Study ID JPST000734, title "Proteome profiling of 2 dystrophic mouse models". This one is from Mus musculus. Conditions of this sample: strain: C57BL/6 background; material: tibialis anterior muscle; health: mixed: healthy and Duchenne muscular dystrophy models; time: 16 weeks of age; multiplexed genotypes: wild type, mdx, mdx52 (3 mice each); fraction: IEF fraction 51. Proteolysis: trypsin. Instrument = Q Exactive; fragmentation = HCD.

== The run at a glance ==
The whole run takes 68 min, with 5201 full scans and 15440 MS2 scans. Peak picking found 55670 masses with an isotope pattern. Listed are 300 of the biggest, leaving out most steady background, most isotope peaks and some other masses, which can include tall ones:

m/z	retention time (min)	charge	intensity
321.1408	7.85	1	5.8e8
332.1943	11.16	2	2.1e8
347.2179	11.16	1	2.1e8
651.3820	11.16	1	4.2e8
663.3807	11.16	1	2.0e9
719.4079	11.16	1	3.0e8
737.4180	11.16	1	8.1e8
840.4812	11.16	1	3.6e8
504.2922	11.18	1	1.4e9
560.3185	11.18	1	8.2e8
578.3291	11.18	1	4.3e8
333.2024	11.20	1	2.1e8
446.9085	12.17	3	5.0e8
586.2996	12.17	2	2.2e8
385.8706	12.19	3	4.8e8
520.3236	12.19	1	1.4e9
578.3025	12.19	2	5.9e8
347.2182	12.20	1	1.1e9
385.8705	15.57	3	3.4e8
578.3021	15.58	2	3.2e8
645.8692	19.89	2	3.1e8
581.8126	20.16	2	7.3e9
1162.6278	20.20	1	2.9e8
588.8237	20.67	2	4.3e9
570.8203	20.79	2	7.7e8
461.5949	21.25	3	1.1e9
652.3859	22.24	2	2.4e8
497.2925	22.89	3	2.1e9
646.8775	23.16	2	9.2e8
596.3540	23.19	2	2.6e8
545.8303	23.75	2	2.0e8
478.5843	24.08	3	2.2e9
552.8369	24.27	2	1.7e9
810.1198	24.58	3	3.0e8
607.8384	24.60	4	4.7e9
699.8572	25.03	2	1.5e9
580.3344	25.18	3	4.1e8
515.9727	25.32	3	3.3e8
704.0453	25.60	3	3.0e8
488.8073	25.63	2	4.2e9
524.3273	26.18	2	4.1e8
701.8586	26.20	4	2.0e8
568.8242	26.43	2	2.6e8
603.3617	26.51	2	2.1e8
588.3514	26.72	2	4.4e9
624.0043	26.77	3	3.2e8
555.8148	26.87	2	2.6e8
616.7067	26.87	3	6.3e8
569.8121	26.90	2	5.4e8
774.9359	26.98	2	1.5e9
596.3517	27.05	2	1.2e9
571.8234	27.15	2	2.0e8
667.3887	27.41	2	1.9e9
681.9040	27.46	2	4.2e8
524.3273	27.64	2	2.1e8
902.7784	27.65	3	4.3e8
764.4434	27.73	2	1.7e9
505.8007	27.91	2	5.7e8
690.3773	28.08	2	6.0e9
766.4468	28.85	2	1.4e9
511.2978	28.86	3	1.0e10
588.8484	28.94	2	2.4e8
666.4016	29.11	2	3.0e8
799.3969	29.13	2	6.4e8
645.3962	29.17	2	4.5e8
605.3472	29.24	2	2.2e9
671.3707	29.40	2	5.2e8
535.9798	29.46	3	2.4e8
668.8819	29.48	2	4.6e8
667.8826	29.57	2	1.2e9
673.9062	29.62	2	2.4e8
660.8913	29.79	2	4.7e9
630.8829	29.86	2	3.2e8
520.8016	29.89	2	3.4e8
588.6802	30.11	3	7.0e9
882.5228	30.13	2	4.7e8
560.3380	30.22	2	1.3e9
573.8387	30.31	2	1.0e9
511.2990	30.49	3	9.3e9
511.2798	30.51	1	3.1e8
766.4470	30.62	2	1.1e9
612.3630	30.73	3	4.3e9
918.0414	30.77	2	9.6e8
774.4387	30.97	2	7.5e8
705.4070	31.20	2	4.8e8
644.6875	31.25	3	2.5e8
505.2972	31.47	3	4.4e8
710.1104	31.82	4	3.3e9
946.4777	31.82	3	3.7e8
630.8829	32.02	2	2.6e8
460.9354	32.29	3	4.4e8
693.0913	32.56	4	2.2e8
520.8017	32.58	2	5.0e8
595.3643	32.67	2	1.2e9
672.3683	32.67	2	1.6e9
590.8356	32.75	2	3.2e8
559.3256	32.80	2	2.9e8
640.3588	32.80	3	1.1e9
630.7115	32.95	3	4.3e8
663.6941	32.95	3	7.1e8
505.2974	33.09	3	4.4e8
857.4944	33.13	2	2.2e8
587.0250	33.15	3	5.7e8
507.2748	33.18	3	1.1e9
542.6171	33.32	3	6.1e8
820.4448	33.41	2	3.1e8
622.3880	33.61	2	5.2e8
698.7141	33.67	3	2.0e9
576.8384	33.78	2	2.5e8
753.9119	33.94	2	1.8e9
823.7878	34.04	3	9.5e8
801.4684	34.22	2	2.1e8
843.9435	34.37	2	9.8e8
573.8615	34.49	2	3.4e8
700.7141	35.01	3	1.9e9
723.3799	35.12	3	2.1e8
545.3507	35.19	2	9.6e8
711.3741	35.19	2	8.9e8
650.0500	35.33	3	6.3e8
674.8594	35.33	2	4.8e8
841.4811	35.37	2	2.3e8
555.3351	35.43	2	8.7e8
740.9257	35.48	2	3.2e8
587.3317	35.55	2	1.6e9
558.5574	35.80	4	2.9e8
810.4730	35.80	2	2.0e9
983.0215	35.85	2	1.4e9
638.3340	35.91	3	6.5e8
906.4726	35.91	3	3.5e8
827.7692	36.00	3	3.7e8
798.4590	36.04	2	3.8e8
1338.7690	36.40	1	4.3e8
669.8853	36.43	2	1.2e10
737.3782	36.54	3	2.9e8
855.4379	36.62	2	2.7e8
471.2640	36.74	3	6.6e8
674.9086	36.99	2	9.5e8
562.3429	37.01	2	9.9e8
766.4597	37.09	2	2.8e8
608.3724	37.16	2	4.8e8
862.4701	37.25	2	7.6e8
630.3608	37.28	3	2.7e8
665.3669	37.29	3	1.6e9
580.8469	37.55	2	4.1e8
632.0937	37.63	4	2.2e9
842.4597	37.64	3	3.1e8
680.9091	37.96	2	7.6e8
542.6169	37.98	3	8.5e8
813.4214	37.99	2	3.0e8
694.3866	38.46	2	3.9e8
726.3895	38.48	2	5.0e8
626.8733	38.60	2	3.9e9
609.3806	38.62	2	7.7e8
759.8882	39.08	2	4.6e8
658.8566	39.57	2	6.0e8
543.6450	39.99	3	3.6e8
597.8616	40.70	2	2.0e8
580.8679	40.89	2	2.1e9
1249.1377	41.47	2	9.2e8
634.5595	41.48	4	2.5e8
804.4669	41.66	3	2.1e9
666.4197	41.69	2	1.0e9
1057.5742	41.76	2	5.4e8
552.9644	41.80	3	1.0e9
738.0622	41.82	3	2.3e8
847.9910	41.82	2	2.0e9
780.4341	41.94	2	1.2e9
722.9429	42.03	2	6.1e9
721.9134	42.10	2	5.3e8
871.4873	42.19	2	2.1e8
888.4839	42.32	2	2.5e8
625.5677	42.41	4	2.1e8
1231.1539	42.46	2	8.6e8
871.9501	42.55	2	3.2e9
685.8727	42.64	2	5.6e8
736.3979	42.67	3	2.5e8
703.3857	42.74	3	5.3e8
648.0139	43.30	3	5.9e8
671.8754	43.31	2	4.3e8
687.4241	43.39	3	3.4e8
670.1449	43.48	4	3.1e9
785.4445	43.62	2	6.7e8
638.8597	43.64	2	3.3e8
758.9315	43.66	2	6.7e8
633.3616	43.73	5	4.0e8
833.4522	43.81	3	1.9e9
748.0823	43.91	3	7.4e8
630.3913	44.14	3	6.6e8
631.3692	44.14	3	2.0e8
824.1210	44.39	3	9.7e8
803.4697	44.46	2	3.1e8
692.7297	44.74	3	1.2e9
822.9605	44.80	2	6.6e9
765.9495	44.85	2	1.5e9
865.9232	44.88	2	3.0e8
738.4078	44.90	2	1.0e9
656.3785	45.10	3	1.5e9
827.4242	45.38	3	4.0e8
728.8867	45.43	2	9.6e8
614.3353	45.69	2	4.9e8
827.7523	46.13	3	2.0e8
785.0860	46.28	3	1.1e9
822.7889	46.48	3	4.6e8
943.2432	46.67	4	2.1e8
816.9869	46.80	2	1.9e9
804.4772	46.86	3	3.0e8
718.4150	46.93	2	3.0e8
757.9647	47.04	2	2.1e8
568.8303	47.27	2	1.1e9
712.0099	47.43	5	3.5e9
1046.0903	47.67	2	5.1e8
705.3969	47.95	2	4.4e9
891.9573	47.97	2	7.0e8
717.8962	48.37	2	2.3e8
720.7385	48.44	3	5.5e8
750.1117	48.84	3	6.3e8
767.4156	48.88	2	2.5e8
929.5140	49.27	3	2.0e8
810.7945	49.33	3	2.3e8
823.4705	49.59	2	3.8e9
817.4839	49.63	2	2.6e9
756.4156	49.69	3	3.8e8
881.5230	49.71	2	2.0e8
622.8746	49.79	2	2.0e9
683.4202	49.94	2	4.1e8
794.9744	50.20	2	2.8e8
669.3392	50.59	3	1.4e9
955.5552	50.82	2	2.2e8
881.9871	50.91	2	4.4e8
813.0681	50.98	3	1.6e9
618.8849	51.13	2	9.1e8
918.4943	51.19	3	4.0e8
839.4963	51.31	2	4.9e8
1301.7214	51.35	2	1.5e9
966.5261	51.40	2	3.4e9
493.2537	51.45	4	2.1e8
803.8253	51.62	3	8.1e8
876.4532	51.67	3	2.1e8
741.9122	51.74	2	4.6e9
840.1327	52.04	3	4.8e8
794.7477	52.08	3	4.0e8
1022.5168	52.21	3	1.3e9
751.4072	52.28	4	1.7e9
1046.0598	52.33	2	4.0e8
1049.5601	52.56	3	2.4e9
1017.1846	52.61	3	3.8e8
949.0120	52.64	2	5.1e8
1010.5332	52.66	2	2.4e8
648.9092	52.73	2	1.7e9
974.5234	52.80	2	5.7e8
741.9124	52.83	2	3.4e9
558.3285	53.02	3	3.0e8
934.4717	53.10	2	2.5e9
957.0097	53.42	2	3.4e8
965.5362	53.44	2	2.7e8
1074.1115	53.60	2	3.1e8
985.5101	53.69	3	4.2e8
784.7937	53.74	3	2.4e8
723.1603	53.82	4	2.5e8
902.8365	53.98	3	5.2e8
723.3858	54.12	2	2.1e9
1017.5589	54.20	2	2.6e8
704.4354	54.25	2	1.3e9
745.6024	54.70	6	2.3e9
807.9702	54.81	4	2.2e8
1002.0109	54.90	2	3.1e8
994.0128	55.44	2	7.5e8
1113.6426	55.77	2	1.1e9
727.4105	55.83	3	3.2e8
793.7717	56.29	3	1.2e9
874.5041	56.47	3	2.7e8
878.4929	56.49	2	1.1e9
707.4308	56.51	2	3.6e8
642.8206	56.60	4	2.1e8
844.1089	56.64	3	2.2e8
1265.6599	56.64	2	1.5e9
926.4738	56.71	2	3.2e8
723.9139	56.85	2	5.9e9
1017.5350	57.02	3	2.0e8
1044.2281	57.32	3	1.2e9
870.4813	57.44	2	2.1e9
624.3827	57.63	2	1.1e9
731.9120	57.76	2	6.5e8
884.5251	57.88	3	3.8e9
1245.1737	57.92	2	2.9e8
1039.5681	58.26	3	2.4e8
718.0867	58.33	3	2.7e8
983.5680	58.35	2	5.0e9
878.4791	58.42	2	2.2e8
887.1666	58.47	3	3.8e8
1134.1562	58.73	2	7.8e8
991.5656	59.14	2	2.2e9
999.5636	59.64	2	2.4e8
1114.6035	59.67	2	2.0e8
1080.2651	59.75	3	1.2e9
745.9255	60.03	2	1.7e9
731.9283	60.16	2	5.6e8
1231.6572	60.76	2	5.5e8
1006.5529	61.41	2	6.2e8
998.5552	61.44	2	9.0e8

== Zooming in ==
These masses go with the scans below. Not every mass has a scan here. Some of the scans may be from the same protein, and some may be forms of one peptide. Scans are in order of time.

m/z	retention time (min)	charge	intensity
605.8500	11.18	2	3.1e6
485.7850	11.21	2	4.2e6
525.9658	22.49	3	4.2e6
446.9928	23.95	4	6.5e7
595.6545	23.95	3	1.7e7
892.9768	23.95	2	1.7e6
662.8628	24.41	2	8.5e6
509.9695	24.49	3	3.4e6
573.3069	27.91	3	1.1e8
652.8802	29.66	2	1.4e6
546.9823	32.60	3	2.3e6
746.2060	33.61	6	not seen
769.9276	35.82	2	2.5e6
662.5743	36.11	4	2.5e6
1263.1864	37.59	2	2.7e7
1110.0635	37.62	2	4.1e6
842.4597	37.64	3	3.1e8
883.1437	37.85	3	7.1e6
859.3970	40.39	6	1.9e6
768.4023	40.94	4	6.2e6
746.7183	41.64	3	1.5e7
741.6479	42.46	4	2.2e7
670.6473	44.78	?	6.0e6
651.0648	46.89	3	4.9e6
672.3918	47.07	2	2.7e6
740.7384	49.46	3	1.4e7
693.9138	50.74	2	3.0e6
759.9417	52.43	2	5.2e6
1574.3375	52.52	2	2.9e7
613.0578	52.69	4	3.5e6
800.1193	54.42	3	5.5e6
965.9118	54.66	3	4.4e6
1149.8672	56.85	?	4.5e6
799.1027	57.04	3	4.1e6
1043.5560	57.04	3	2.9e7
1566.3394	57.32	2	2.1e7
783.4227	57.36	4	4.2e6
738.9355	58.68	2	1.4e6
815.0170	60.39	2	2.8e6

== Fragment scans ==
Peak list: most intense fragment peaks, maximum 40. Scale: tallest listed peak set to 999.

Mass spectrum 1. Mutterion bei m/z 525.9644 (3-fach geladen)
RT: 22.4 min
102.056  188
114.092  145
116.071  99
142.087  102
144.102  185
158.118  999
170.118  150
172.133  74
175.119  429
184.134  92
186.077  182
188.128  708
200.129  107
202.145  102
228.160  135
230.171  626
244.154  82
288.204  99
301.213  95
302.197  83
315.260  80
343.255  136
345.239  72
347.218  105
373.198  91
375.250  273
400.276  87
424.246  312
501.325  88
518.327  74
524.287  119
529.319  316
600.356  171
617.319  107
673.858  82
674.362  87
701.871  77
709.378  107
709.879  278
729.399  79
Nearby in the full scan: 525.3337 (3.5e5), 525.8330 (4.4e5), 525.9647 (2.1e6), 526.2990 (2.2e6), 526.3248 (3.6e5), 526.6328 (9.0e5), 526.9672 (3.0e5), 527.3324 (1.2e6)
Matched peaks:
mz,ion
230.171,cleaved tag
175.119,y1
529.319,b3
424.246,y5++
102.056,imm(E)
600.356,b4
343.255,b1
524.287,y7++
617.319,y9++
501.325,a3
400.276,b2
315.260,a1
729.399,b5
Putative peptide: [TMT6plex]-LGEAEGEK[TMT6plex]ER
Probability correct: 99%

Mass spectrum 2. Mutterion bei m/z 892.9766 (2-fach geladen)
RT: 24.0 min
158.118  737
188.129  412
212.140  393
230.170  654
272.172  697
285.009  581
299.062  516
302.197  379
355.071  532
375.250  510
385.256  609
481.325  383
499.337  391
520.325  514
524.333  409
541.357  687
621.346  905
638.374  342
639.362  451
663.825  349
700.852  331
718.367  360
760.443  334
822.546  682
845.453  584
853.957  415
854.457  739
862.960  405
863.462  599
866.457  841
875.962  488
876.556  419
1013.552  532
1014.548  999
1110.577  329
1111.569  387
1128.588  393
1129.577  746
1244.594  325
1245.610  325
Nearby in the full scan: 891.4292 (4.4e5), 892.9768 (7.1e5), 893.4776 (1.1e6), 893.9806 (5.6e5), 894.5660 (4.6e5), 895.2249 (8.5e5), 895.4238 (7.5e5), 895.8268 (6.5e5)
Matched peaks:
mz,ion
1014.548,b7
1129.577,b8
272.172,y2
541.357,y4
230.170,cleaved tag
385.256,y3
639.362,y5-NH3
524.333,y4-NH3
1111.569,b8-H2O
638.374,y5-H2O
700.852,b10++
1244.594,b9
Putative peptide: [TMT6plex]-ESSLRPDDDRIPR
Probability correct: 90%

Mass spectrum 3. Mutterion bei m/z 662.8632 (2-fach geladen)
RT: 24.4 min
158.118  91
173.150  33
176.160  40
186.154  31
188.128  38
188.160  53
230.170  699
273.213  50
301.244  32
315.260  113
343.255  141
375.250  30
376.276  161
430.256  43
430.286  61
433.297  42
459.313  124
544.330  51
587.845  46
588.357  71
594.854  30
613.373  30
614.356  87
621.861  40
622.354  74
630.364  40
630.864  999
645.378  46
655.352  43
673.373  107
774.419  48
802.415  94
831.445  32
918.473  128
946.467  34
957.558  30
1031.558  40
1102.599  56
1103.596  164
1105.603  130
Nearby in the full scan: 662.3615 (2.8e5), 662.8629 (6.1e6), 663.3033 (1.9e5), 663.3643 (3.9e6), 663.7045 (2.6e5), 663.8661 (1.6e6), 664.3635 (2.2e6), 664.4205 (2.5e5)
Matched peaks:
mz,ion
630.864,precursor-CH4SO++
230.170,cleaved tag
376.276,y1
343.255,b1
918.473,y6-CH4SO
459.313,y2-CH4SO
315.260,a1
673.373,b4
802.415,b5
588.357,y3-CH4SO
430.286,b2
544.330,b3
774.419,a5
645.378,a4
831.445,y5-CH4SO
Putative peptide: [TMT6plex]-LSNEEM[Oxidation]K[TMT6plex]
Probability correct: 99%

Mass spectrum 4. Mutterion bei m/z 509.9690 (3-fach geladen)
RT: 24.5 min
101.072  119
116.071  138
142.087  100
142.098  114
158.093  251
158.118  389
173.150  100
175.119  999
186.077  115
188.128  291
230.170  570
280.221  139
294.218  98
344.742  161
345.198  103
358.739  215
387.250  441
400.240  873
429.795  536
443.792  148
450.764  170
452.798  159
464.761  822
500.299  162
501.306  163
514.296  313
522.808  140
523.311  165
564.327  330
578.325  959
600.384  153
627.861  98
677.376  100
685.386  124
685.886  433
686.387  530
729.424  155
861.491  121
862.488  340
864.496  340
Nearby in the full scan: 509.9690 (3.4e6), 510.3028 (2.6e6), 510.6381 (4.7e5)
Matched peaks:
mz,ion
175.119,y1
578.325,b6++
400.240,b3++
464.761,b4++
230.170,cleaved tag
514.296,b5++
158.093,y1-NH3
729.424,y6
600.384,y5
101.072,imm(Q)
627.861,b7++
294.218,b1++
Putative peptide: [TMT6plex]-K[TMT6plex]D[Dehydrated]DEVQVVR
Probability correct: 45%
Not ruled out: [TMT6plex]-K[TMT6plex]DD[Dehydrated]EVQVVR - 45%

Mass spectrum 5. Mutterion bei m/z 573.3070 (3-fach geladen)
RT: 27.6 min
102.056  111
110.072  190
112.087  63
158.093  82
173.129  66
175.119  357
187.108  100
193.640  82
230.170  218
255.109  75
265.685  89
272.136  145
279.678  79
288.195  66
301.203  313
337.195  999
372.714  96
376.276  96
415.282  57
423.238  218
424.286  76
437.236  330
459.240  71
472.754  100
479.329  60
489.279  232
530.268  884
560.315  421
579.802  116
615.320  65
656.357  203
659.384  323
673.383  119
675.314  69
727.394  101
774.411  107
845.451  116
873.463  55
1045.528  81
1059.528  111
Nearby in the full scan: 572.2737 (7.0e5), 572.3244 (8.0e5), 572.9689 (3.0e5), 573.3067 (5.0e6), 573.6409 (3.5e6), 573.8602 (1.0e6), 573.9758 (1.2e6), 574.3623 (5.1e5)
Matched peaks:
mz,ion
175.119,y1
659.384,y5
230.170,cleaved tag
423.238,y7++
845.451,y7
1059.528,b7
102.056,imm(E)
774.411,y6
158.093,y1-NH3
279.678,y4++
112.087,imm(R-NH3)
873.463,b5
Putative peptide: [TMT6plex]-QIC[Carbamidomethyl]ELADTLNRR
Probability correct: 45%

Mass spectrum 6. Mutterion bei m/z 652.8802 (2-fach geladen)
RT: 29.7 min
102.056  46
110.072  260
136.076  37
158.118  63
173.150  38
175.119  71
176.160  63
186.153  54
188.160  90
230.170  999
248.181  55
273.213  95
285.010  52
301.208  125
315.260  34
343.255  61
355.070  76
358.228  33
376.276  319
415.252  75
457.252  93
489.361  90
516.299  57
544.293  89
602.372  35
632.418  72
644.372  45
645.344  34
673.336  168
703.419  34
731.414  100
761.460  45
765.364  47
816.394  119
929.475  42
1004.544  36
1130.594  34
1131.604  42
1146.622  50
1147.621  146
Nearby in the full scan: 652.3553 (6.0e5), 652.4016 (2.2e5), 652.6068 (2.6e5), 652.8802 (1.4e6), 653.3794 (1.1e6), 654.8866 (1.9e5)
Matched peaks:
mz,ion
230.170,cleaved tag
376.276,y1
673.336,b4
301.208,b1
816.394,b5
273.213,a1
489.361,y2
544.293,b3
415.252,b2
632.418,y3
516.299,a3
102.056,imm(E)
761.460,y4
929.475,b6
1004.544,y6
645.344,a4
Putative peptide: [TMT6plex]-ANEEE[Methyl]LK[TMT6plex]
Probability correct: 90%

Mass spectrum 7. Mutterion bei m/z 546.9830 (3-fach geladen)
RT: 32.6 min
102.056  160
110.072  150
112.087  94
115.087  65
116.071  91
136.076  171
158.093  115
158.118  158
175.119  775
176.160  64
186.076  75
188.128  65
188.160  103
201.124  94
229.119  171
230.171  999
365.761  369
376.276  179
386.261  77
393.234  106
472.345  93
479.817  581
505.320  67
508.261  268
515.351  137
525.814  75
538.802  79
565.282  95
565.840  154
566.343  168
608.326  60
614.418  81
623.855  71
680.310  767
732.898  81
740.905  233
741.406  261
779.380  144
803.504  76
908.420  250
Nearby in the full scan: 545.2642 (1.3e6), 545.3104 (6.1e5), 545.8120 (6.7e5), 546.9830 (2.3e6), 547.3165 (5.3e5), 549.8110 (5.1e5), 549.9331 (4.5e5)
Matched peaks:
mz,ion
230.171,cleaved tag
175.119,y1
680.310,b4
479.817,y6++
365.761,y4++
508.261,b2
908.420,b6
136.076,imm(Y)
229.119,internal VE
566.343,y8++ isotope
102.056,imm(E)
565.840,y8++
779.380,b5
515.351,y2-NH3
158.093,y1-NH3
393.234,b1
565.282,b3
112.087,imm(R-NH3)
201.124,internal VE-CO
614.418,y3-NH3
Putative peptide: [TMT6plex]-YN[Deamidated]GDVEVVK[TMT6plex]R isolated at M+1
Probability correct: 90%

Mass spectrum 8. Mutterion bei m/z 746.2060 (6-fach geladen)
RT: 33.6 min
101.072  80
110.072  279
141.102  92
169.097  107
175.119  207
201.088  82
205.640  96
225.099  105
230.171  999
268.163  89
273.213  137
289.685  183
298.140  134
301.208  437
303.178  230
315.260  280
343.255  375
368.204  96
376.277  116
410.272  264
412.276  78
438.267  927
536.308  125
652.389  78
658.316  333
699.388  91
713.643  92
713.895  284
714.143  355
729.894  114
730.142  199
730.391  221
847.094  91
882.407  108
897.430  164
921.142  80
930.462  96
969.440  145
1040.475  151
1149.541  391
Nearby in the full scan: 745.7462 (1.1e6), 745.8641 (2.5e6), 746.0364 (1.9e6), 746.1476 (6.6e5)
Matched peaks:
mz,ion
230.171,cleaved tag
438.267,b2
301.208,b1
658.316,y5
110.072,imm(H)
410.272,a2
303.178,y2
175.119,y1
1040.475,y9
969.440,y8
273.213,a1
298.140,internal PAE
882.407,y7
368.204,b5++
699.388,internal PK[TMT6plex]ED
268.163,b3++
101.072,imm(Q)
Putative peptide: [TMT6plex]-AHPAEM[Oxidation]PK[TMT6plex]EDSTTFANREDSVVAETQLASHSPEEQR isolated at M+3
Probability correct: 75%
Not ruled out: [TMT6plex]-AHPAEMP[Oxidation]K[TMT6plex]EDSTTFANREDSVVAETQLASHSPEEQR isolated at M+3 - 10%

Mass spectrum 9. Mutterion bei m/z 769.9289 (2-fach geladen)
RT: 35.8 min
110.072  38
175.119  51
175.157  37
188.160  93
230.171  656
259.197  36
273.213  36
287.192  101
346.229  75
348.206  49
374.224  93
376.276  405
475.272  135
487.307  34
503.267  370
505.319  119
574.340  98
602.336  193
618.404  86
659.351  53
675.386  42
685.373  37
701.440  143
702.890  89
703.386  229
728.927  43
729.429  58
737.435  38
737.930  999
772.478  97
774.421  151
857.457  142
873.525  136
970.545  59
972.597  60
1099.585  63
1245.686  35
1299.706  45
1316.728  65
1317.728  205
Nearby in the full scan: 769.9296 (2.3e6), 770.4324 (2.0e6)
Matched peaks:
mz,ion
737.930,precursor-CH4SO++
230.171,cleaved tag
376.276,y1
503.267,b3
703.386,b5
602.336,b4
774.421,b6
701.440,y4-CH4SO
857.457,b7-CH4SO
873.525,y6-CH4SO
475.272,a3
505.319,y2
287.192,b1
574.340,a4
772.478,y5-CH4SO
374.224,b2
618.404,y3
346.229,a2
1099.585,b9-CH4SO
972.597,y7-CH4SO
970.545,b8-CH4SO
675.386,a5
685.373,b5-H2O
259.197,a1
487.307,y2-H2O
Putative peptide: [TMT6plex]-GSEVTAM[Oxidation]LEK[TMT6plex]
Probability correct: 99%

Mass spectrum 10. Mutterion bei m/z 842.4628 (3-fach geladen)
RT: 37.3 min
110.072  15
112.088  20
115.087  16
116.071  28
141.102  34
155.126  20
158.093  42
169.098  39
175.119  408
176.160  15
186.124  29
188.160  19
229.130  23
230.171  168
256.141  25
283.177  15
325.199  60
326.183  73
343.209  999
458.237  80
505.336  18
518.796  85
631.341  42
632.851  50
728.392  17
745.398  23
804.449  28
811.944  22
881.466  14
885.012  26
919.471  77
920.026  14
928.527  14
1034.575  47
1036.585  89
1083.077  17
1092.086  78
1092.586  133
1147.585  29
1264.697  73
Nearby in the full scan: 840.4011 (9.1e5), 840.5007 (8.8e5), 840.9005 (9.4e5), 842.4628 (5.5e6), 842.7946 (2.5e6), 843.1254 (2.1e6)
Matched peaks:
mz,ion
343.209,y3
175.119,y1
230.171,cleaved tag
1092.586,b13++ isotope
1036.585,b5
518.796,b5++
458.237,y4
1092.086,b13++
326.183,y3-NH3
1264.697,b7
325.199,y3-H2O
632.851,b7++
1034.575,b12++
158.093,y1-NH3
631.341,y9++
169.098,internal PA
141.102,internal PA-CO
885.012,b9++
745.398,y11++
229.130,y2-NH3
112.088,imm(R-NH3)
505.336,internal FK[TMT6plex]
1083.077,b13-H2O++
928.527,b10++
920.026,b10-NH3++
Putative peptide: [TMT6plex]-NGK[TMT6plex]YDLDFK[TMT6plex]SPDDPAR
Probability correct: 90%

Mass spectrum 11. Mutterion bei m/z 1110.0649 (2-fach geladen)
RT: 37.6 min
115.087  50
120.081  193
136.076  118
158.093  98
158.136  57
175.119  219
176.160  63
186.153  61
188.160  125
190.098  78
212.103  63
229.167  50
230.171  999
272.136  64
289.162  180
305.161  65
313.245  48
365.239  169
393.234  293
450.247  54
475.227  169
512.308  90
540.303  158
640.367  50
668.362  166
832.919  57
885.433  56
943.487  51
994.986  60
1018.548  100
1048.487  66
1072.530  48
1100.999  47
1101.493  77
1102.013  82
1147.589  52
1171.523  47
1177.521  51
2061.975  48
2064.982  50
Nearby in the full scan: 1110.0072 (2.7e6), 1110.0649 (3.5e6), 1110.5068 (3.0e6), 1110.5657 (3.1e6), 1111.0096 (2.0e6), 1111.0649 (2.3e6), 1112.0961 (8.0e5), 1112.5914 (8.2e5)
Matched peaks:
mz,ion
230.171,cleaved tag
393.234,b1
175.119,y1
120.081,imm(F)
289.162,y2
365.239,a1
475.227,y4
668.362,b3
540.303,b2
136.076,imm(Y)
1018.548,y7
158.093,y1-NH3
512.308,a2
272.136,y2-NH3
1147.589,y8
943.487,b5
640.367,a3
1072.530,b6
Putative peptide: [TMT6plex]-YFQFQEEGK[TMT6plex]EGENR
Probability correct: 99%

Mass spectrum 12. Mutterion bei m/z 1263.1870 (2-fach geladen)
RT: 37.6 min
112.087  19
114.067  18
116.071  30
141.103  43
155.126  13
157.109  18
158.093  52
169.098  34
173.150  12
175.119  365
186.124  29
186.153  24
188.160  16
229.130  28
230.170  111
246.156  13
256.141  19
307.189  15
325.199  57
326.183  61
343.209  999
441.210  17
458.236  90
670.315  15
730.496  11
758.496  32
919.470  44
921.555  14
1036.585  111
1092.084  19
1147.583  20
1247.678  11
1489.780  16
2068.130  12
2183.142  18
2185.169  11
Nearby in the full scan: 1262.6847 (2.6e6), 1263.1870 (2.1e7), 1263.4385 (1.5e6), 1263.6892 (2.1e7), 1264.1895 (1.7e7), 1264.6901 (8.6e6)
Same neutral mass as scan 10, in a different charge state and at about the same time. Shared peaks include that scan's b5, b13++, y1, y3 and y4.
Matched peaks:
mz,ion
343.209,y3
175.119,y1
1036.585,b5
230.170,cleaved tag
458.236,y4
326.183,y3-NH3
325.199,y3-H2O
158.093,y1-NH3
141.103,internal PA-CO
169.098,internal PA
758.496,b3
229.130,y2-NH3
1092.084,b13++
112.087,imm(R-NH3)
2183.142,b13
157.109,y1-H2O
441.210,y4-NH3
1489.780,y11
670.315,y6
921.555,b4
246.156,y2
2068.130,b12
1247.678,b7-NH3
730.496,a3
Putative peptide: [TMT6plex]-NGK[TMT6plex]YDLDFK[TMT6plex]SPDDPAR
Probability correct: 99%

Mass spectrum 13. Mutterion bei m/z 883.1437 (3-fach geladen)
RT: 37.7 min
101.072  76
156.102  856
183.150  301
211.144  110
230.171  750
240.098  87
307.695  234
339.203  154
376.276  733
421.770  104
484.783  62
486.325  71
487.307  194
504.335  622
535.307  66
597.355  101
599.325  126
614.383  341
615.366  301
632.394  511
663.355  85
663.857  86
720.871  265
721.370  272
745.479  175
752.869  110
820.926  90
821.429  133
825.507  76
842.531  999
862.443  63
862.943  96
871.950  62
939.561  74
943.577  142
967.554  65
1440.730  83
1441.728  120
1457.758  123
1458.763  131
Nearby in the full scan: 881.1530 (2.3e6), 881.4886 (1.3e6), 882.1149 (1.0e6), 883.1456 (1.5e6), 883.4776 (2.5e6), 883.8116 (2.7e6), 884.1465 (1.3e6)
Matched peaks:
mz,ion
842.531,y5
230.171,cleaved tag
376.276,y1
504.335,y2
632.394,y3
614.383,b3
183.150,internal PL-CO
307.695,b3++
487.307,y2-NH3
745.479,y4
339.203,internal PLQ
943.577,y6
211.144,internal PL
421.770,y5++
597.355,b3-NH3
101.072,imm(Q)
825.507,y5-NH3
486.325,y2-H2O
Putative peptide: [TMT6plex]-IRDEM[Oxidation]VATEQER[Deamidated]TPLQQK[TMT6plex]
Probability correct: 35%

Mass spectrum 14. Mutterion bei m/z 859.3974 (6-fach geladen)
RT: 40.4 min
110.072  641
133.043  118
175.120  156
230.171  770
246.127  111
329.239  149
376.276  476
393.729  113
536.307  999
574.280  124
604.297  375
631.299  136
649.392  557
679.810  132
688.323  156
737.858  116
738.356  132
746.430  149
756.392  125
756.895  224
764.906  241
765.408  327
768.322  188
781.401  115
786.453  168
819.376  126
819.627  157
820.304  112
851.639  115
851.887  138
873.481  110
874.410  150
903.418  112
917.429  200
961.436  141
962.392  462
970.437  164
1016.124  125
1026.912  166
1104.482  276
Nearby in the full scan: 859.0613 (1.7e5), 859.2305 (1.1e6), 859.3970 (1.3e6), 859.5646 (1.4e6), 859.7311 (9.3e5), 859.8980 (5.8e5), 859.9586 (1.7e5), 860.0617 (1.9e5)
Matched peaks:
mz,ion
536.307,y2
230.171,cleaved tag
110.072,imm(H)
649.392,y3
376.276,y1
962.392,b13++
604.297,b3
1104.482,b7
768.322,b10++
786.453,y4
1026.912,b14++
970.437,b19+++
688.323,y10++
874.410,y13++
329.239,b1
631.299,y9++
679.810,y10-NH3++
738.356,y11++ isotope
1016.124,b20+++
574.280,y8++
133.043,imm(C(cam))
737.858,y11++
393.729,y4++
873.481,y5
Putative peptide: [TMT6plex]-VC[Carbamidomethyl]DQEQDC[Carbamidomethyl]RDWSDEPLK[TMT6plex]EC[Carbamidomethyl]HINEC[Carbamidomethyl]LVNNGGC[Carbamidomethyl]SHIC[Carbamidomethyl]K[TMT6plex] isolated at M+2
Probability correct: 90%

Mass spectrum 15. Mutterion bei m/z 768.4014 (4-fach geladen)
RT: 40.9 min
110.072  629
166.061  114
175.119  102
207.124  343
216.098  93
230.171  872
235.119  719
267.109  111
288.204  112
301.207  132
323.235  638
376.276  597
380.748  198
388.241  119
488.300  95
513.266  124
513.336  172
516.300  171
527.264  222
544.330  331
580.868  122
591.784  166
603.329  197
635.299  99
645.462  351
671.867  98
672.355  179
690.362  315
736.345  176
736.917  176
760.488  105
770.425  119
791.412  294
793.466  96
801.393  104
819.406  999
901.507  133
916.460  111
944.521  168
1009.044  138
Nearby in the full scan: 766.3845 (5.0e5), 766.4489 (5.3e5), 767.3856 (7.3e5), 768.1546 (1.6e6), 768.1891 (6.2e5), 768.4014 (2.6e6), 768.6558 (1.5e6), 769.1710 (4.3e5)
Matched peaks:
mz,ion
819.406,b6
230.171,cleaved tag
235.119,internal PH
323.235,y3++
110.072,imm(H)
376.276,y1
645.462,y3
207.124,internal PH-CO
690.362,b5
791.412,a6
527.264,b8++
380.748,y4++
603.329,b4
672.355,b5-H2O
736.917,y10++
516.300,b3
944.521,y14++
591.784,b9++
1009.044,y15++
301.207,b1
388.241,b2
267.109,internal HE
916.460,b7
760.488,y4
801.393,b6-H2O
635.299,b10++
671.867,y9-NH3++
793.466,y11++
488.300,a3
216.098,internal SQ
Putative peptide: [TMT6plex]-ASQSSEPHESSQLLQQEVDDLRK[TMT6plex] isolated at M+1
Probability correct: 98%

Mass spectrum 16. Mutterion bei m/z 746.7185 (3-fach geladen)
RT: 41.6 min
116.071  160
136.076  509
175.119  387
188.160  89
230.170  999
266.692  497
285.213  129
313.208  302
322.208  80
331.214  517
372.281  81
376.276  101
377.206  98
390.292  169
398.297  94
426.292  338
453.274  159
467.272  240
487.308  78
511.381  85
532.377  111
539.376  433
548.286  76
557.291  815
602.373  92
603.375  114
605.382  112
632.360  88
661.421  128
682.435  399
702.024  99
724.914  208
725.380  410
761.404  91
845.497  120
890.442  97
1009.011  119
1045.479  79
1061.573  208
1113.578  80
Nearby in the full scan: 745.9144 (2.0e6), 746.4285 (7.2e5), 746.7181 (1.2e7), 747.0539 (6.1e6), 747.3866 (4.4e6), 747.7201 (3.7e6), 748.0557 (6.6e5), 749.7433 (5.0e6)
Matched peaks:
mz,ion
230.170,cleaved tag
557.291,y7++
331.214,y3++
136.076,imm(Y)
266.692,y2++
539.376,b3-CH4SO
725.380,precursor-CH4SO+++
682.435,b4-CH4SO
175.119,y1
426.292,b2-CH4SO
1061.573,b7-CH4SO
661.421,y3
845.497,b5-CH4SO
603.375,b3
532.377,y2
377.206,b1
322.208,y3-H2O++
1113.578,y7
548.286,y7-H2O++
Putative peptide: [TMT6plex]-M[Oxidation]LLE[Methyl]YTDSSYDEK[TMT6plex]R
Probability correct: 30%
Not ruled out: [TMT6plex]-M[Oxidation]LLEYTD[Methyl]SSYDEK[TMT6plex]R - 5%

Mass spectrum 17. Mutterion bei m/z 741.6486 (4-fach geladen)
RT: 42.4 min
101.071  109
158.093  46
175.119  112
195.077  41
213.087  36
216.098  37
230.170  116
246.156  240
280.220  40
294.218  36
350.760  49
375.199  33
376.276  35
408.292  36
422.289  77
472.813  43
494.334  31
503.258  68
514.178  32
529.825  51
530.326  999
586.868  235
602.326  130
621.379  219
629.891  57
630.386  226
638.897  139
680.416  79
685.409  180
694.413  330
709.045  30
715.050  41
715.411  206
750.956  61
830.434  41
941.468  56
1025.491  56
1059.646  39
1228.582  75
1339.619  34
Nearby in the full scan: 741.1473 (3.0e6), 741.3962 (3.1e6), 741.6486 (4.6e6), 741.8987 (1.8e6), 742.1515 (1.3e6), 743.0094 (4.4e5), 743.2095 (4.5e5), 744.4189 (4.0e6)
Matched peaks: nothing assigned
Putative peptide: not identified

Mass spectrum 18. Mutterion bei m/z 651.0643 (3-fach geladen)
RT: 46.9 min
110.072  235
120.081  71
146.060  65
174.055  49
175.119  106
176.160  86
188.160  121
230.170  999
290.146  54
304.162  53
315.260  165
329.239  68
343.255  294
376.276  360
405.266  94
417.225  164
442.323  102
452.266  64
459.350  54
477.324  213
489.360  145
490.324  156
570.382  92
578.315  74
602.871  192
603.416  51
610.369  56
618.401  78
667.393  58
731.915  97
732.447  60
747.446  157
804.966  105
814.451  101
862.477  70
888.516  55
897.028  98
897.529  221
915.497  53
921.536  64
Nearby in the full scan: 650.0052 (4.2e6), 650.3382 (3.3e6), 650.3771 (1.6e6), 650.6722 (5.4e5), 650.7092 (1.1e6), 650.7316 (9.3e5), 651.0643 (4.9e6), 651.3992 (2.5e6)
Matched peaks:
mz,ion
230.170,cleaved tag
376.276,y1
343.255,b1
602.871,b6++
315.260,a1
747.446,y4
490.324,b2
489.360,y2
804.966,y9++
731.915,b8++
618.401,y3
120.081,imm(F)
862.477,y5
732.447,b4
667.393,b7++
610.369,y6++
Putative peptide: [TMT6plex]-LFLEK[TMT6plex]DEEIK[TMT6plex]
Probability correct: 99%

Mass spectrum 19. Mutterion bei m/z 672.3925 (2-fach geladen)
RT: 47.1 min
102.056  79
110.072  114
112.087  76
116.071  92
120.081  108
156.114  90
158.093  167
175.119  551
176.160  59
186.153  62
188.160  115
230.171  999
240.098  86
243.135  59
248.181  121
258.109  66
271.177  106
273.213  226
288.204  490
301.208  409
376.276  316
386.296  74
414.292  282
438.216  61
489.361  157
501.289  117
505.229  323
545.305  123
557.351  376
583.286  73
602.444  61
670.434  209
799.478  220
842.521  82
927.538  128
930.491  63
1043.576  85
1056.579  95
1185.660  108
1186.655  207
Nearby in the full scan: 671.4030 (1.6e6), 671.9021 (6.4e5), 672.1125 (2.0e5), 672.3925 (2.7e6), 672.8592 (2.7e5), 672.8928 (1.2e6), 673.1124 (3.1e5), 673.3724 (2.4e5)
Matched peaks:
mz,ion
230.171,cleaved tag
175.119,y1
288.204,y2
301.208,b1
557.351,b3
414.292,b2
273.213,a1
799.478,b5
670.434,b4
158.093,y1-NH3
927.538,b6
545.305,y4
271.177,y2-NH3
1056.579,b7
240.098,internal EQ-H2O
1043.576,y8
102.056,imm(E)
112.087,imm(R-NH3)
386.296,a2
258.109,internal EQ
930.491,y7
243.135,internal LE
Putative peptide: [TMT6plex]-ALE[Methyl]LEQELR
Probability correct: 90%

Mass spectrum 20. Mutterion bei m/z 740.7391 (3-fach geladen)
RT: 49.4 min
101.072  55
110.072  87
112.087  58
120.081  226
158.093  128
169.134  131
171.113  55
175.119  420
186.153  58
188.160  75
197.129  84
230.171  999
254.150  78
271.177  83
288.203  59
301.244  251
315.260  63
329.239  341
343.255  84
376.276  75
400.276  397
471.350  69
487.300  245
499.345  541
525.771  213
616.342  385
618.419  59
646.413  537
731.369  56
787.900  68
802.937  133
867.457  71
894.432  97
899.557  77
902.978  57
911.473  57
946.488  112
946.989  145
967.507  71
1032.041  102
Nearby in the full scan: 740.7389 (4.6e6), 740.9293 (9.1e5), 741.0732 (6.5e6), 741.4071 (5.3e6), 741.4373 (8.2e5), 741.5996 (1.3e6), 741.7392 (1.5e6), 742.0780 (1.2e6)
Matched peaks:
mz,ion
230.171,cleaved tag
499.345,b3
646.413,b4
175.119,y1
400.276,b2
616.342,y5
329.239,b1
301.244,a1
487.300,y4
120.081,imm(F)
525.771,y8++
946.989,y17++ isotope
802.937,b13++
169.134,internal PV-CO
158.093,y1-NH3
946.488,y17++
894.432,y7
197.129,internal PV
271.177,y2-NH3
254.150,internal PVG
899.557,b7
867.457,b14++
471.350,a3
787.900,y14++
618.419,a4
288.203,y2
112.087,imm(R-NH3)
902.978,b15++
731.369,y6
171.113,internal AV
101.072,imm(Q)
Putative peptide: [TMT6plex]-VAVFPVGVGDRYDEAQLR
Probability correct: 99%

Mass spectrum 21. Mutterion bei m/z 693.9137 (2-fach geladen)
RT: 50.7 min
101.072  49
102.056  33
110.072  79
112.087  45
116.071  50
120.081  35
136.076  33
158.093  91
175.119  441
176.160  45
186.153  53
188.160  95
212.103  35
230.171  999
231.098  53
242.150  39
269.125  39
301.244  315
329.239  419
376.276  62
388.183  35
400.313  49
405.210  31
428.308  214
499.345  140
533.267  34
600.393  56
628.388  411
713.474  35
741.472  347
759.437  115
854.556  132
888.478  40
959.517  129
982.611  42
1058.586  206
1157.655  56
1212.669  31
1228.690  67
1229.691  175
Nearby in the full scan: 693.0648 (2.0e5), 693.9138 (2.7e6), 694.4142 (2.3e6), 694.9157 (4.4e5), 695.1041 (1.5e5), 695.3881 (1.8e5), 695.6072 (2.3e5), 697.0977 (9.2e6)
Matched peaks:
mz,ion
230.171,cleaved tag
175.119,y1
329.239,b1
628.388,b4
741.472,b5
301.244,a1
428.308,b2
1058.586,y9
499.345,b3
854.556,b6
959.517,y8
759.437,y6
158.093,y1-NH3
600.393,a4
231.098,internal TE
400.313,a2
101.072,imm(Q)
112.087,imm(R-NH3)
982.611,b7
888.478,y7
242.150,internal LQ
713.474,a5
388.183,y3-NH3
533.267,y4
102.056,imm(E)
405.210,y3
Putative peptide: [TMT6plex]-VVAELLQTER
Probability correct: 99%

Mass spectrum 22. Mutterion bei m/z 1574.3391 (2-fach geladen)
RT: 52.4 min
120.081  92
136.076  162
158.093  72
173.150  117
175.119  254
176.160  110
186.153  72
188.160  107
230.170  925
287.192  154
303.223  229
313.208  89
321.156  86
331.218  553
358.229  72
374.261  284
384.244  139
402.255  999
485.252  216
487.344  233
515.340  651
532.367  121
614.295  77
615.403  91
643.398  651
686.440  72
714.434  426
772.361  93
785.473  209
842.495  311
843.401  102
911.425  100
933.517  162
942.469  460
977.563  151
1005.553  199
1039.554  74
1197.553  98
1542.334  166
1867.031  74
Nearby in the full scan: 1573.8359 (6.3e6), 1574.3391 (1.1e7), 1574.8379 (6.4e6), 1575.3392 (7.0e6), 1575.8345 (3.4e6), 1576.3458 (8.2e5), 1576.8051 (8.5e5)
Matched peaks:
mz,ion
402.255,b2
230.170,cleaved tag
515.340,b3
643.398,b4
331.218,b1
942.469,y8
714.434,b5
842.495,b7
374.261,a2
175.119,y1
487.344,a3
303.223,a1
485.252,y3
785.473,b6
1005.553,b8
136.076,imm(Y)
977.563,a8
384.244,b2-H2O
843.401,y7
1197.553,y11-CH4SO
772.361,y6
120.081,imm(F)
615.403,a4
321.156,y2-NH3
614.295,y4
158.093,y1-NH3
686.440,a5
Putative peptide: [TMT6plex]-TAIQAAGYPDK[TMT6plex]VVIGM[Oxidation]DVAASEFYR isolated at M+1
Probability correct: 85%
Not ruled out: [TMT6plex]-TAIQAAGYP[Oxidation]DK[TMT6plex]VVIGMDVAASEFYR isolated at M+1 - 15%

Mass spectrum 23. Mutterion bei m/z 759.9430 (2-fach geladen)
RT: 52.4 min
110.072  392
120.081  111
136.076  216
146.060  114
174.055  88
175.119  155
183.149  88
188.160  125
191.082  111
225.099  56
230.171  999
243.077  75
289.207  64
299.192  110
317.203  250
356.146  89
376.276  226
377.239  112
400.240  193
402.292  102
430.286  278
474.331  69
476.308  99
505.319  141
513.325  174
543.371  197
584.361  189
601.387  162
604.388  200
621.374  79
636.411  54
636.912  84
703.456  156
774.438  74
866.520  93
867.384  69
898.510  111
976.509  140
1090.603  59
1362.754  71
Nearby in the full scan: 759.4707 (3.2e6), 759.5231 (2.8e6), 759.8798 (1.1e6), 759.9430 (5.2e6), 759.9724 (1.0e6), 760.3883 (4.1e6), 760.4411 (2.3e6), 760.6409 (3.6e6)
Matched peaks:
mz,ion
230.171,cleaved tag
430.286,b2
317.203,b1
136.076,imm(Y)
543.371,b3
175.119,y1
976.509,y8
898.510,b6
402.292,a2
356.146,internal PEE
621.374,y5
289.207,a1
Putative peptide: [TMT6plex]-SIIPEEYVLAR
Probability correct: 99%

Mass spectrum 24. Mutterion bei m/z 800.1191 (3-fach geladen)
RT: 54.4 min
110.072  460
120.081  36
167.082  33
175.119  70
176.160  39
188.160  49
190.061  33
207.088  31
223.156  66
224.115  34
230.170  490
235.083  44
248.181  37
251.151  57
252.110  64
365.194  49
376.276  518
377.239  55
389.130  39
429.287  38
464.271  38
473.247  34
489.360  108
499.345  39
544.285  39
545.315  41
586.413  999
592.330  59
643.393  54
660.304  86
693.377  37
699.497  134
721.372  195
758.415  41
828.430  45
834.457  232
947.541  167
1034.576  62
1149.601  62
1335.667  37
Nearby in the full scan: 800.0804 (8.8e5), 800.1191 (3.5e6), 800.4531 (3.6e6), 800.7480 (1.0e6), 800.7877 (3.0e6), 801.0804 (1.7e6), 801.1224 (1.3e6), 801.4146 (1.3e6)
Matched peaks:
mz,ion
586.413,y3
376.276,y1
230.170,cleaved tag
110.072,imm(H)
834.457,b5
721.372,b4
947.541,b6
699.497,y4
489.360,y2
223.156,internal HL-CO
252.110,internal NH
1034.576,b7
1149.601,b8
592.330,b3
251.151,internal HL
377.239,b1
365.194,internal LNH
389.130,internal SN[Deamidated]GE
464.271,b2
1335.667,b10
693.377,a4
120.081,imm(F)
224.115,internal NH-CO
Putative peptide: [TMT6plex]-FSQELLSN[Deamidated]GELNHLPLK[TMT6plex]
Probability correct: 98%

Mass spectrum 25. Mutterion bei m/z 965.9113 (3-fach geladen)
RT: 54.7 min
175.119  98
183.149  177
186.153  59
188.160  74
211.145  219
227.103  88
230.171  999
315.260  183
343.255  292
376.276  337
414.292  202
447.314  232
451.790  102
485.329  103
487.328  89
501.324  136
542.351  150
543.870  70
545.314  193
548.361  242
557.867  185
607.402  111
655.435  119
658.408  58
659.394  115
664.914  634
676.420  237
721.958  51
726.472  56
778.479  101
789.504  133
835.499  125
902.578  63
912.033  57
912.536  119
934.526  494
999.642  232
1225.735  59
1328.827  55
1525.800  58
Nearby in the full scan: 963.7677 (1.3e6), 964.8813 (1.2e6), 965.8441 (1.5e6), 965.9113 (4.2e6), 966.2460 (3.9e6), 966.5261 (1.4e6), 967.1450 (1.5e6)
Matched peaks:
mz,ion
230.171,cleaved tag
664.914,b8++
376.276,y1
343.255,b1
548.361,y3
676.420,y4
999.642,y7
447.314,y2
211.145,internal PL
545.314,b3
557.867,b6++
315.260,a1
183.149,internal PL-CO
501.324,b5++
789.504,y5
835.499,b11++
659.394,y4-NH3
607.402,b7++
451.790,b4++
778.479,b10++
227.103,internal PE
902.578,b4
1225.735,y9
658.408,y4-H2O
1328.827,b8
Putative peptide: [TMT6plex]-ISDK[TMT6plex]VLVDINNPEPLIQTAK[TMT6plex] isolated at M+1
Probability correct: 99%

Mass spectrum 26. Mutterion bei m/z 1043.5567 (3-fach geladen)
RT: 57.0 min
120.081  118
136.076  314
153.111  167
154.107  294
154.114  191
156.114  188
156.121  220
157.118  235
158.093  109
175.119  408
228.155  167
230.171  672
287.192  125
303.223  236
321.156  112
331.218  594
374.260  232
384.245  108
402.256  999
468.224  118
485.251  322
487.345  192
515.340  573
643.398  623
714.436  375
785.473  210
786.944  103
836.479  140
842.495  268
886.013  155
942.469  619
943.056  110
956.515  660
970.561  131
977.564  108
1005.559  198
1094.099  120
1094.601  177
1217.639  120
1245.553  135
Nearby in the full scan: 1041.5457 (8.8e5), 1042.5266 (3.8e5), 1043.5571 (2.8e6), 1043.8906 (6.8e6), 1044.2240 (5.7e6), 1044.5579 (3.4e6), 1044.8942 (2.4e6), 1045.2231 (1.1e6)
Matched peaks:
mz,ion
402.256,b2
230.171,cleaved tag
956.515,y15++
643.398,b4
942.469,y8
331.218,b1
515.340,b3
175.119,y1
714.436,b5
485.251,y3
136.076,imm(Y)
842.495,b7
303.223,a1
374.260,a2
785.473,b6
1005.559,b8
487.345,a3
1094.601,b17++ isotope
1094.099,b17++
1217.639,b10
120.081,imm(F)
468.224,y3-NH3
321.156,y2-NH3
158.093,y1-NH3
384.245,b2-H2O
977.564,a8
Putative peptide: [TMT6plex]-TAIQAAGYPDK[TMT6plex]VVIGM[Oxidation]D[Dehydrated]VAASEFYR
Probability correct: 80%

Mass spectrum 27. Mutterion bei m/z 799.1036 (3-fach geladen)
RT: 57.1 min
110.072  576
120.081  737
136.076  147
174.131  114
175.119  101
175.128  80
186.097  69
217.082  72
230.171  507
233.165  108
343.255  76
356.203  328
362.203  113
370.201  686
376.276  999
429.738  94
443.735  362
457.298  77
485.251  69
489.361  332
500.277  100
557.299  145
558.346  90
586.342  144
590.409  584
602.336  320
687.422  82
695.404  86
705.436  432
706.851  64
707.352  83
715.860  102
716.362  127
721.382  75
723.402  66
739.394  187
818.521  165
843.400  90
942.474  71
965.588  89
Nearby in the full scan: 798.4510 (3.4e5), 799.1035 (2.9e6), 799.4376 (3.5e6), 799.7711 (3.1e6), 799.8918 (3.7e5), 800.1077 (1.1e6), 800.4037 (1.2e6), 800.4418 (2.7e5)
Matched peaks:
mz,ion
376.276,y1
120.081,imm(F)
370.201,b4++
590.409,y3
110.072,imm(H)
230.171,cleaved tag
705.436,y4
443.735,b5++
489.361,y2
739.394,b4
818.521,y5
557.299,b7++
586.342,b3
716.362,b10++ isotope
715.860,b10++
500.277,b6++
558.346,a3
965.588,y6
707.352,b10-NH3++
687.422,y4-H2O
457.298,b2
343.255,b1
721.382,b4-H2O
217.082,internal TD
706.851,b10-H2O++
Putative peptide: [TMT6plex]-LNEH[Oxidation]FLNTTDFLDTIK[TMT6plex]
Probability correct: 75%

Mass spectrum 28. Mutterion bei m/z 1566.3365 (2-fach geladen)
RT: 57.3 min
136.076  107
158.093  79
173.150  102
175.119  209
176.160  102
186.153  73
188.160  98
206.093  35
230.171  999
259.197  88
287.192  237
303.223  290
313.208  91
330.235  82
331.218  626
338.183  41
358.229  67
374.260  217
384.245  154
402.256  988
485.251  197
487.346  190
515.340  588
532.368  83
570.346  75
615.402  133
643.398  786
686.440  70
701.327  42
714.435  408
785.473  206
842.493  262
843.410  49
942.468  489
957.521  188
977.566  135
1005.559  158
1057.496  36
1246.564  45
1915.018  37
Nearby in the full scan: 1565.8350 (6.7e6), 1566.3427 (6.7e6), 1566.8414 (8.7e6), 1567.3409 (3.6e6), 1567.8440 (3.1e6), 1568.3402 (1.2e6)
Matched peaks:
mz,ion
230.171,cleaved tag
402.256,b2
643.398,b4
331.218,b1
515.340,b3
942.468,y8
714.435,b5
303.223,a1
842.493,b7
374.260,a2
175.119,y1
785.473,b6
485.251,y3
487.346,a3
957.521,y15++
1005.559,b8
384.245,b2-H2O
977.566,a8
615.402,a4
136.076,imm(Y)
158.093,y1-NH3
570.346,internal PDK[TMT6plex]
686.440,a5
701.327,y5
338.183,y2
1057.496,y9
Putative peptide: [TMT6plex]-TAIQAAGYPDK[TMT6plex]VVIGMDVAASEFYR isolated at M+1
Probability correct: 99%

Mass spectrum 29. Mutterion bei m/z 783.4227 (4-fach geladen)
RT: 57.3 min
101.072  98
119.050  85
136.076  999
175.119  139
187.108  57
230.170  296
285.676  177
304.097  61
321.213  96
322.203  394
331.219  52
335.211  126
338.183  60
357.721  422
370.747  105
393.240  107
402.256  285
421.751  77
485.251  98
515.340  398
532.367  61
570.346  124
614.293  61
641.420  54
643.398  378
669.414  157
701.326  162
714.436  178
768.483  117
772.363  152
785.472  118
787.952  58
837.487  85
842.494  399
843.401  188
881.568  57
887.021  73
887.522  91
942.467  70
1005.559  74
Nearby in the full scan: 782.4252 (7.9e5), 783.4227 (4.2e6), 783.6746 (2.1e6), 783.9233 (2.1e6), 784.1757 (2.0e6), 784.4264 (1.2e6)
Matched peaks:
mz,ion
136.076,imm(Y)
842.494,b7
515.340,b3
643.398,b4
230.170,cleaved tag
402.256,b2
843.401,y7
714.436,b5
701.326,y5
669.414,internal PDK[TMT6plex]V
772.363,y6
175.119,y1
570.346,internal PDK[TMT6plex]
785.472,b6
768.483,internal PDK[TMT6plex]VV
485.251,y3
101.072,imm(Q)
887.522,b13++ isotope
837.487,b12++
1005.559,b8
887.021,b13++
942.467,y8
304.097,internal GMD
614.293,y4
338.183,y2
787.952,b11++
881.568,internal PDK[TMT6plex]VVI
331.219,b1
Putative peptide: [TMT6plex]-TAIQAAGYPDK[TMT6plex]VVIGMDVAASEFYR
Probability correct: 99%

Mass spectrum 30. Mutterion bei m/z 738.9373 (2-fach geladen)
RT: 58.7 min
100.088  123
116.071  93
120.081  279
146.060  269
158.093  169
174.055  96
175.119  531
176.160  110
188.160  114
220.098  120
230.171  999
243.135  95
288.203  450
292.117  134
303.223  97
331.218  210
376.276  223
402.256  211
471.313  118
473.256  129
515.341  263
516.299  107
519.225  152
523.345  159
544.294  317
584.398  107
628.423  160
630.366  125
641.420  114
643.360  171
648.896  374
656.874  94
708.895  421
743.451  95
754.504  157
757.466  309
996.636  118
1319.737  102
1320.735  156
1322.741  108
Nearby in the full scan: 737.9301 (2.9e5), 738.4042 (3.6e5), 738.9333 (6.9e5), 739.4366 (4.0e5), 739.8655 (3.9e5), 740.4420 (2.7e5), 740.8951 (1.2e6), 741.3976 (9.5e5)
Matched peaks:
mz,ion
230.171,cleaved tag
175.119,y1
288.203,y2
757.466,b5
515.341,b3
402.256,b2
331.218,b1
158.093,y1-NH3
628.423,b4
473.256,y7-NH3++
303.223,a1
Putative peptide: [TMT6plex]-TALLELW[Trp->Kynurenin]ELR
Probability correct: 85%

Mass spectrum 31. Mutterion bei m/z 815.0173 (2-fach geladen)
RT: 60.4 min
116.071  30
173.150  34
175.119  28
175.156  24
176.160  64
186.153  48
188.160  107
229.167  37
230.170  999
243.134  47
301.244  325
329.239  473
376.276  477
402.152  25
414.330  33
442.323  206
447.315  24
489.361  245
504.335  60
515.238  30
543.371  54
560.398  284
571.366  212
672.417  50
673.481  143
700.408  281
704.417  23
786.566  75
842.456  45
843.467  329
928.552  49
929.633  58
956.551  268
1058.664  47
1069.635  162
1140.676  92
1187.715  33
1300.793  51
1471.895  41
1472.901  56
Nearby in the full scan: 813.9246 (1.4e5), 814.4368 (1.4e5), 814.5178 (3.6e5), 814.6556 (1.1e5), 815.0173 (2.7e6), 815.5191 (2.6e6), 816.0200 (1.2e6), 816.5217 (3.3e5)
Matched peaks:
mz,ion
230.170,cleaved tag
376.276,y1
329.239,b1
843.467,b5
301.244,a1
560.398,y3
700.408,b4
956.551,b6
489.361,y2
571.366,b3
442.323,b2
1069.635,b7
673.481,y4
1140.676,b8
786.566,y5
929.633,y6
543.371,a3
1300.793,y9
672.417,a4
928.552,a6
1058.664,y7
243.134,internal LE
414.330,a2
1187.715,y8
515.238,internal LEEE[Methyl]
402.152,internal EEE[Methyl]
Putative peptide: [TMT6plex]-VLEEE[Methyl]LLALK[TMT6plex]
Probability correct: 90%

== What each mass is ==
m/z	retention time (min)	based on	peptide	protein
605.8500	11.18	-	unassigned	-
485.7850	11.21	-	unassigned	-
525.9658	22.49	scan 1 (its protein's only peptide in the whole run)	[TMT6plex]-LGEAEGEK[TMT6plex]ER	Cep131 (rests on one peptide)
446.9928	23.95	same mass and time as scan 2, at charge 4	[TMT6plex]-ESSLRPDDDRIPR	Eif3a
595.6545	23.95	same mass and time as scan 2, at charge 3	[TMT6plex]-ESSLRPDDDRIPR	Eif3a
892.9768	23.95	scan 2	[TMT6plex]-ESSLRPDDDRIPR	Eif3a
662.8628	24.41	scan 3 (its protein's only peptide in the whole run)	[TMT6plex]-LSNEEM[Oxidation]K[TMT6plex]	Riok3 (rests on one peptide)
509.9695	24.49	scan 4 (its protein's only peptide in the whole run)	[TMT6plex]-K[TMT6plex]D[Dehydrated]DEVQVVR (site uncertain)	Rpl26 (rests on one peptide)
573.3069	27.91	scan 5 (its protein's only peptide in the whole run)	[TMT6plex]-QIC[Carbamidomethyl]ELADTLNRR (only a guess)	Usp32, if the peptide is right (rests on one peptide)
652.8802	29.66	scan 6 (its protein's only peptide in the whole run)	[TMT6plex]-ANEEE[Methyl]LK[TMT6plex]	Psmd6 (rests on one peptide)
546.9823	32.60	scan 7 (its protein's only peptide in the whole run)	[TMT6plex]-YN[Deamidated]GDVEVVK[TMT6plex]R isolated at M+1	Lmo7 (rests on one peptide)
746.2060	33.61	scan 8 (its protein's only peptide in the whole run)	[TMT6plex]-AHPAEM[Oxidation]PK[TMT6plex]EDSTTFANREDSVVAETQLASHSPEEQR isolated at M+3 (site uncertain)	Lmo7 (rests on one peptide)
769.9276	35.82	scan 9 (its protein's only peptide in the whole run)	[TMT6plex]-GSEVTAM[Oxidation]LEK[TMT6plex]	Syk (rests on one peptide)
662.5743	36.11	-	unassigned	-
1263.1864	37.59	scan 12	[TMT6plex]-NGK[TMT6plex]YDLDFK[TMT6plex]SPDDPAR	Eno3
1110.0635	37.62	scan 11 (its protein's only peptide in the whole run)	[TMT6plex]-YFQFQEEGK[TMT6plex]EGENR	Arpc2 (rests on one peptide)
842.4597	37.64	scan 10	[TMT6plex]-NGK[TMT6plex]YDLDFK[TMT6plex]SPDDPAR	Eno3
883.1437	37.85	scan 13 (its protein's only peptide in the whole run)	[TMT6plex]-IRDEM[Oxidation]VATEQER[Deamidated]TPLQQK[TMT6plex] (only a guess)	Atp2a2, if the peptide is right (rests on one peptide)
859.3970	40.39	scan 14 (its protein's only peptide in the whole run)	[TMT6plex]-VC[Carbamidomethyl]DQEQDC[Carbamidomethyl]RDWSDEPLK[TMT6plex]EC[Carbamidomethyl]HINEC[Carbamidomethyl]LVNNGGC[Carbamidomethyl]SHIC[Carbamidomethyl]K[TMT6plex] isolated at M+2	Vldlr (rests on one peptide)
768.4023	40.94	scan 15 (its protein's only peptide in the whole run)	[TMT6plex]-ASQSSEPHESSQLLQQEVDDLRK[TMT6plex] isolated at M+1	Trip11 (rests on one peptide)
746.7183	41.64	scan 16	[TMT6plex]-M[Oxidation]LLE[Methyl]YTDSSYDEK[TMT6plex]R (only a guess)	Gstm1, if the peptide is right
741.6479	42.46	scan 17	unassigned	-
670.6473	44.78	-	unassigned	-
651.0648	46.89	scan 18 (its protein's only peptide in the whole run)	[TMT6plex]-LFLEK[TMT6plex]DEEIK[TMT6plex]	Trip11 (rests on one peptide)
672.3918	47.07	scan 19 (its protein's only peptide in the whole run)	[TMT6plex]-ALE[Methyl]LEQELR	Gpt (rests on one peptide)
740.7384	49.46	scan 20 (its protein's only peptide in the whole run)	[TMT6plex]-VAVFPVGVGDRYDEAQLR	Vwf (rests on one peptide)
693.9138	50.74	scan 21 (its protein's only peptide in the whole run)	[TMT6plex]-VVAELLQTER	Dnmbp (rests on one peptide)
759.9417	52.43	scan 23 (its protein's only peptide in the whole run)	[TMT6plex]-SIIPEEYVLAR	Kcnj8 (rests on one peptide)
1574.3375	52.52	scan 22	[TMT6plex]-TAIQAAGYPDK[TMT6plex]VVIGM[Oxidation]DVAASEFYR isolated at M+1 (site uncertain)	Eno3
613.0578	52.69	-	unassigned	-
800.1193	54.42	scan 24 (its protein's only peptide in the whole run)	[TMT6plex]-FSQELLSN[Deamidated]GELNHLPLK[TMT6plex]	Ubtf (rests on one peptide)
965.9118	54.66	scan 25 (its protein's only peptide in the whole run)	[TMT6plex]-ISDK[TMT6plex]VLVDINNPEPLIQTAK[TMT6plex] isolated at M+1	Cct5 (rests on one peptide)
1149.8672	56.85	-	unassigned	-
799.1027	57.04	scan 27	[TMT6plex]-LNEH[Oxidation]FLNTTDFLDTIK[TMT6plex] (uncertain)	Idh2, if the peptide is right
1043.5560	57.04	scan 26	[TMT6plex]-TAIQAAGYPDK[TMT6plex]VVIGM[Oxidation]D[Dehydrated]VAASEFYR (uncertain)	Eno3, if the peptide is right
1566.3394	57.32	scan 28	[TMT6plex]-TAIQAAGYPDK[TMT6plex]VVIGMDVAASEFYR isolated at M+1	Eno3
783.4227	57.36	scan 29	[TMT6plex]-TAIQAAGYPDK[TMT6plex]VVIGMDVAASEFYR	Eno3
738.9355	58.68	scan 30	[TMT6plex]-TALLELW[Trp->Kynurenin]ELR	Sptan1
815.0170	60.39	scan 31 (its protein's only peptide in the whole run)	[TMT6plex]-VLEEE[Methyl]LLALK[TMT6plex]	Hibch (rests on one peptide)

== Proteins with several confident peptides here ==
- Scans 7 and 8: 2 peptides of LIM domain only 7 (Lmo7, A0AAQ4VMW3). These scans cover residues 783-818 and 934-943 of its 1713 residues.
- Scans 10, 12, 22, 28 and 29: 2 peptides of Beta-enolase (Eno3, P21550). These scans cover residues 229-269 of its 434 residues. Scan 26 may belong here too.
- Scans 15 and 18: 2 peptides of Thyroid hormone receptor interactor 11 (Trip11, B2RY51). These scans cover residues 954-963 and 1329-1351 of its 1976 residues.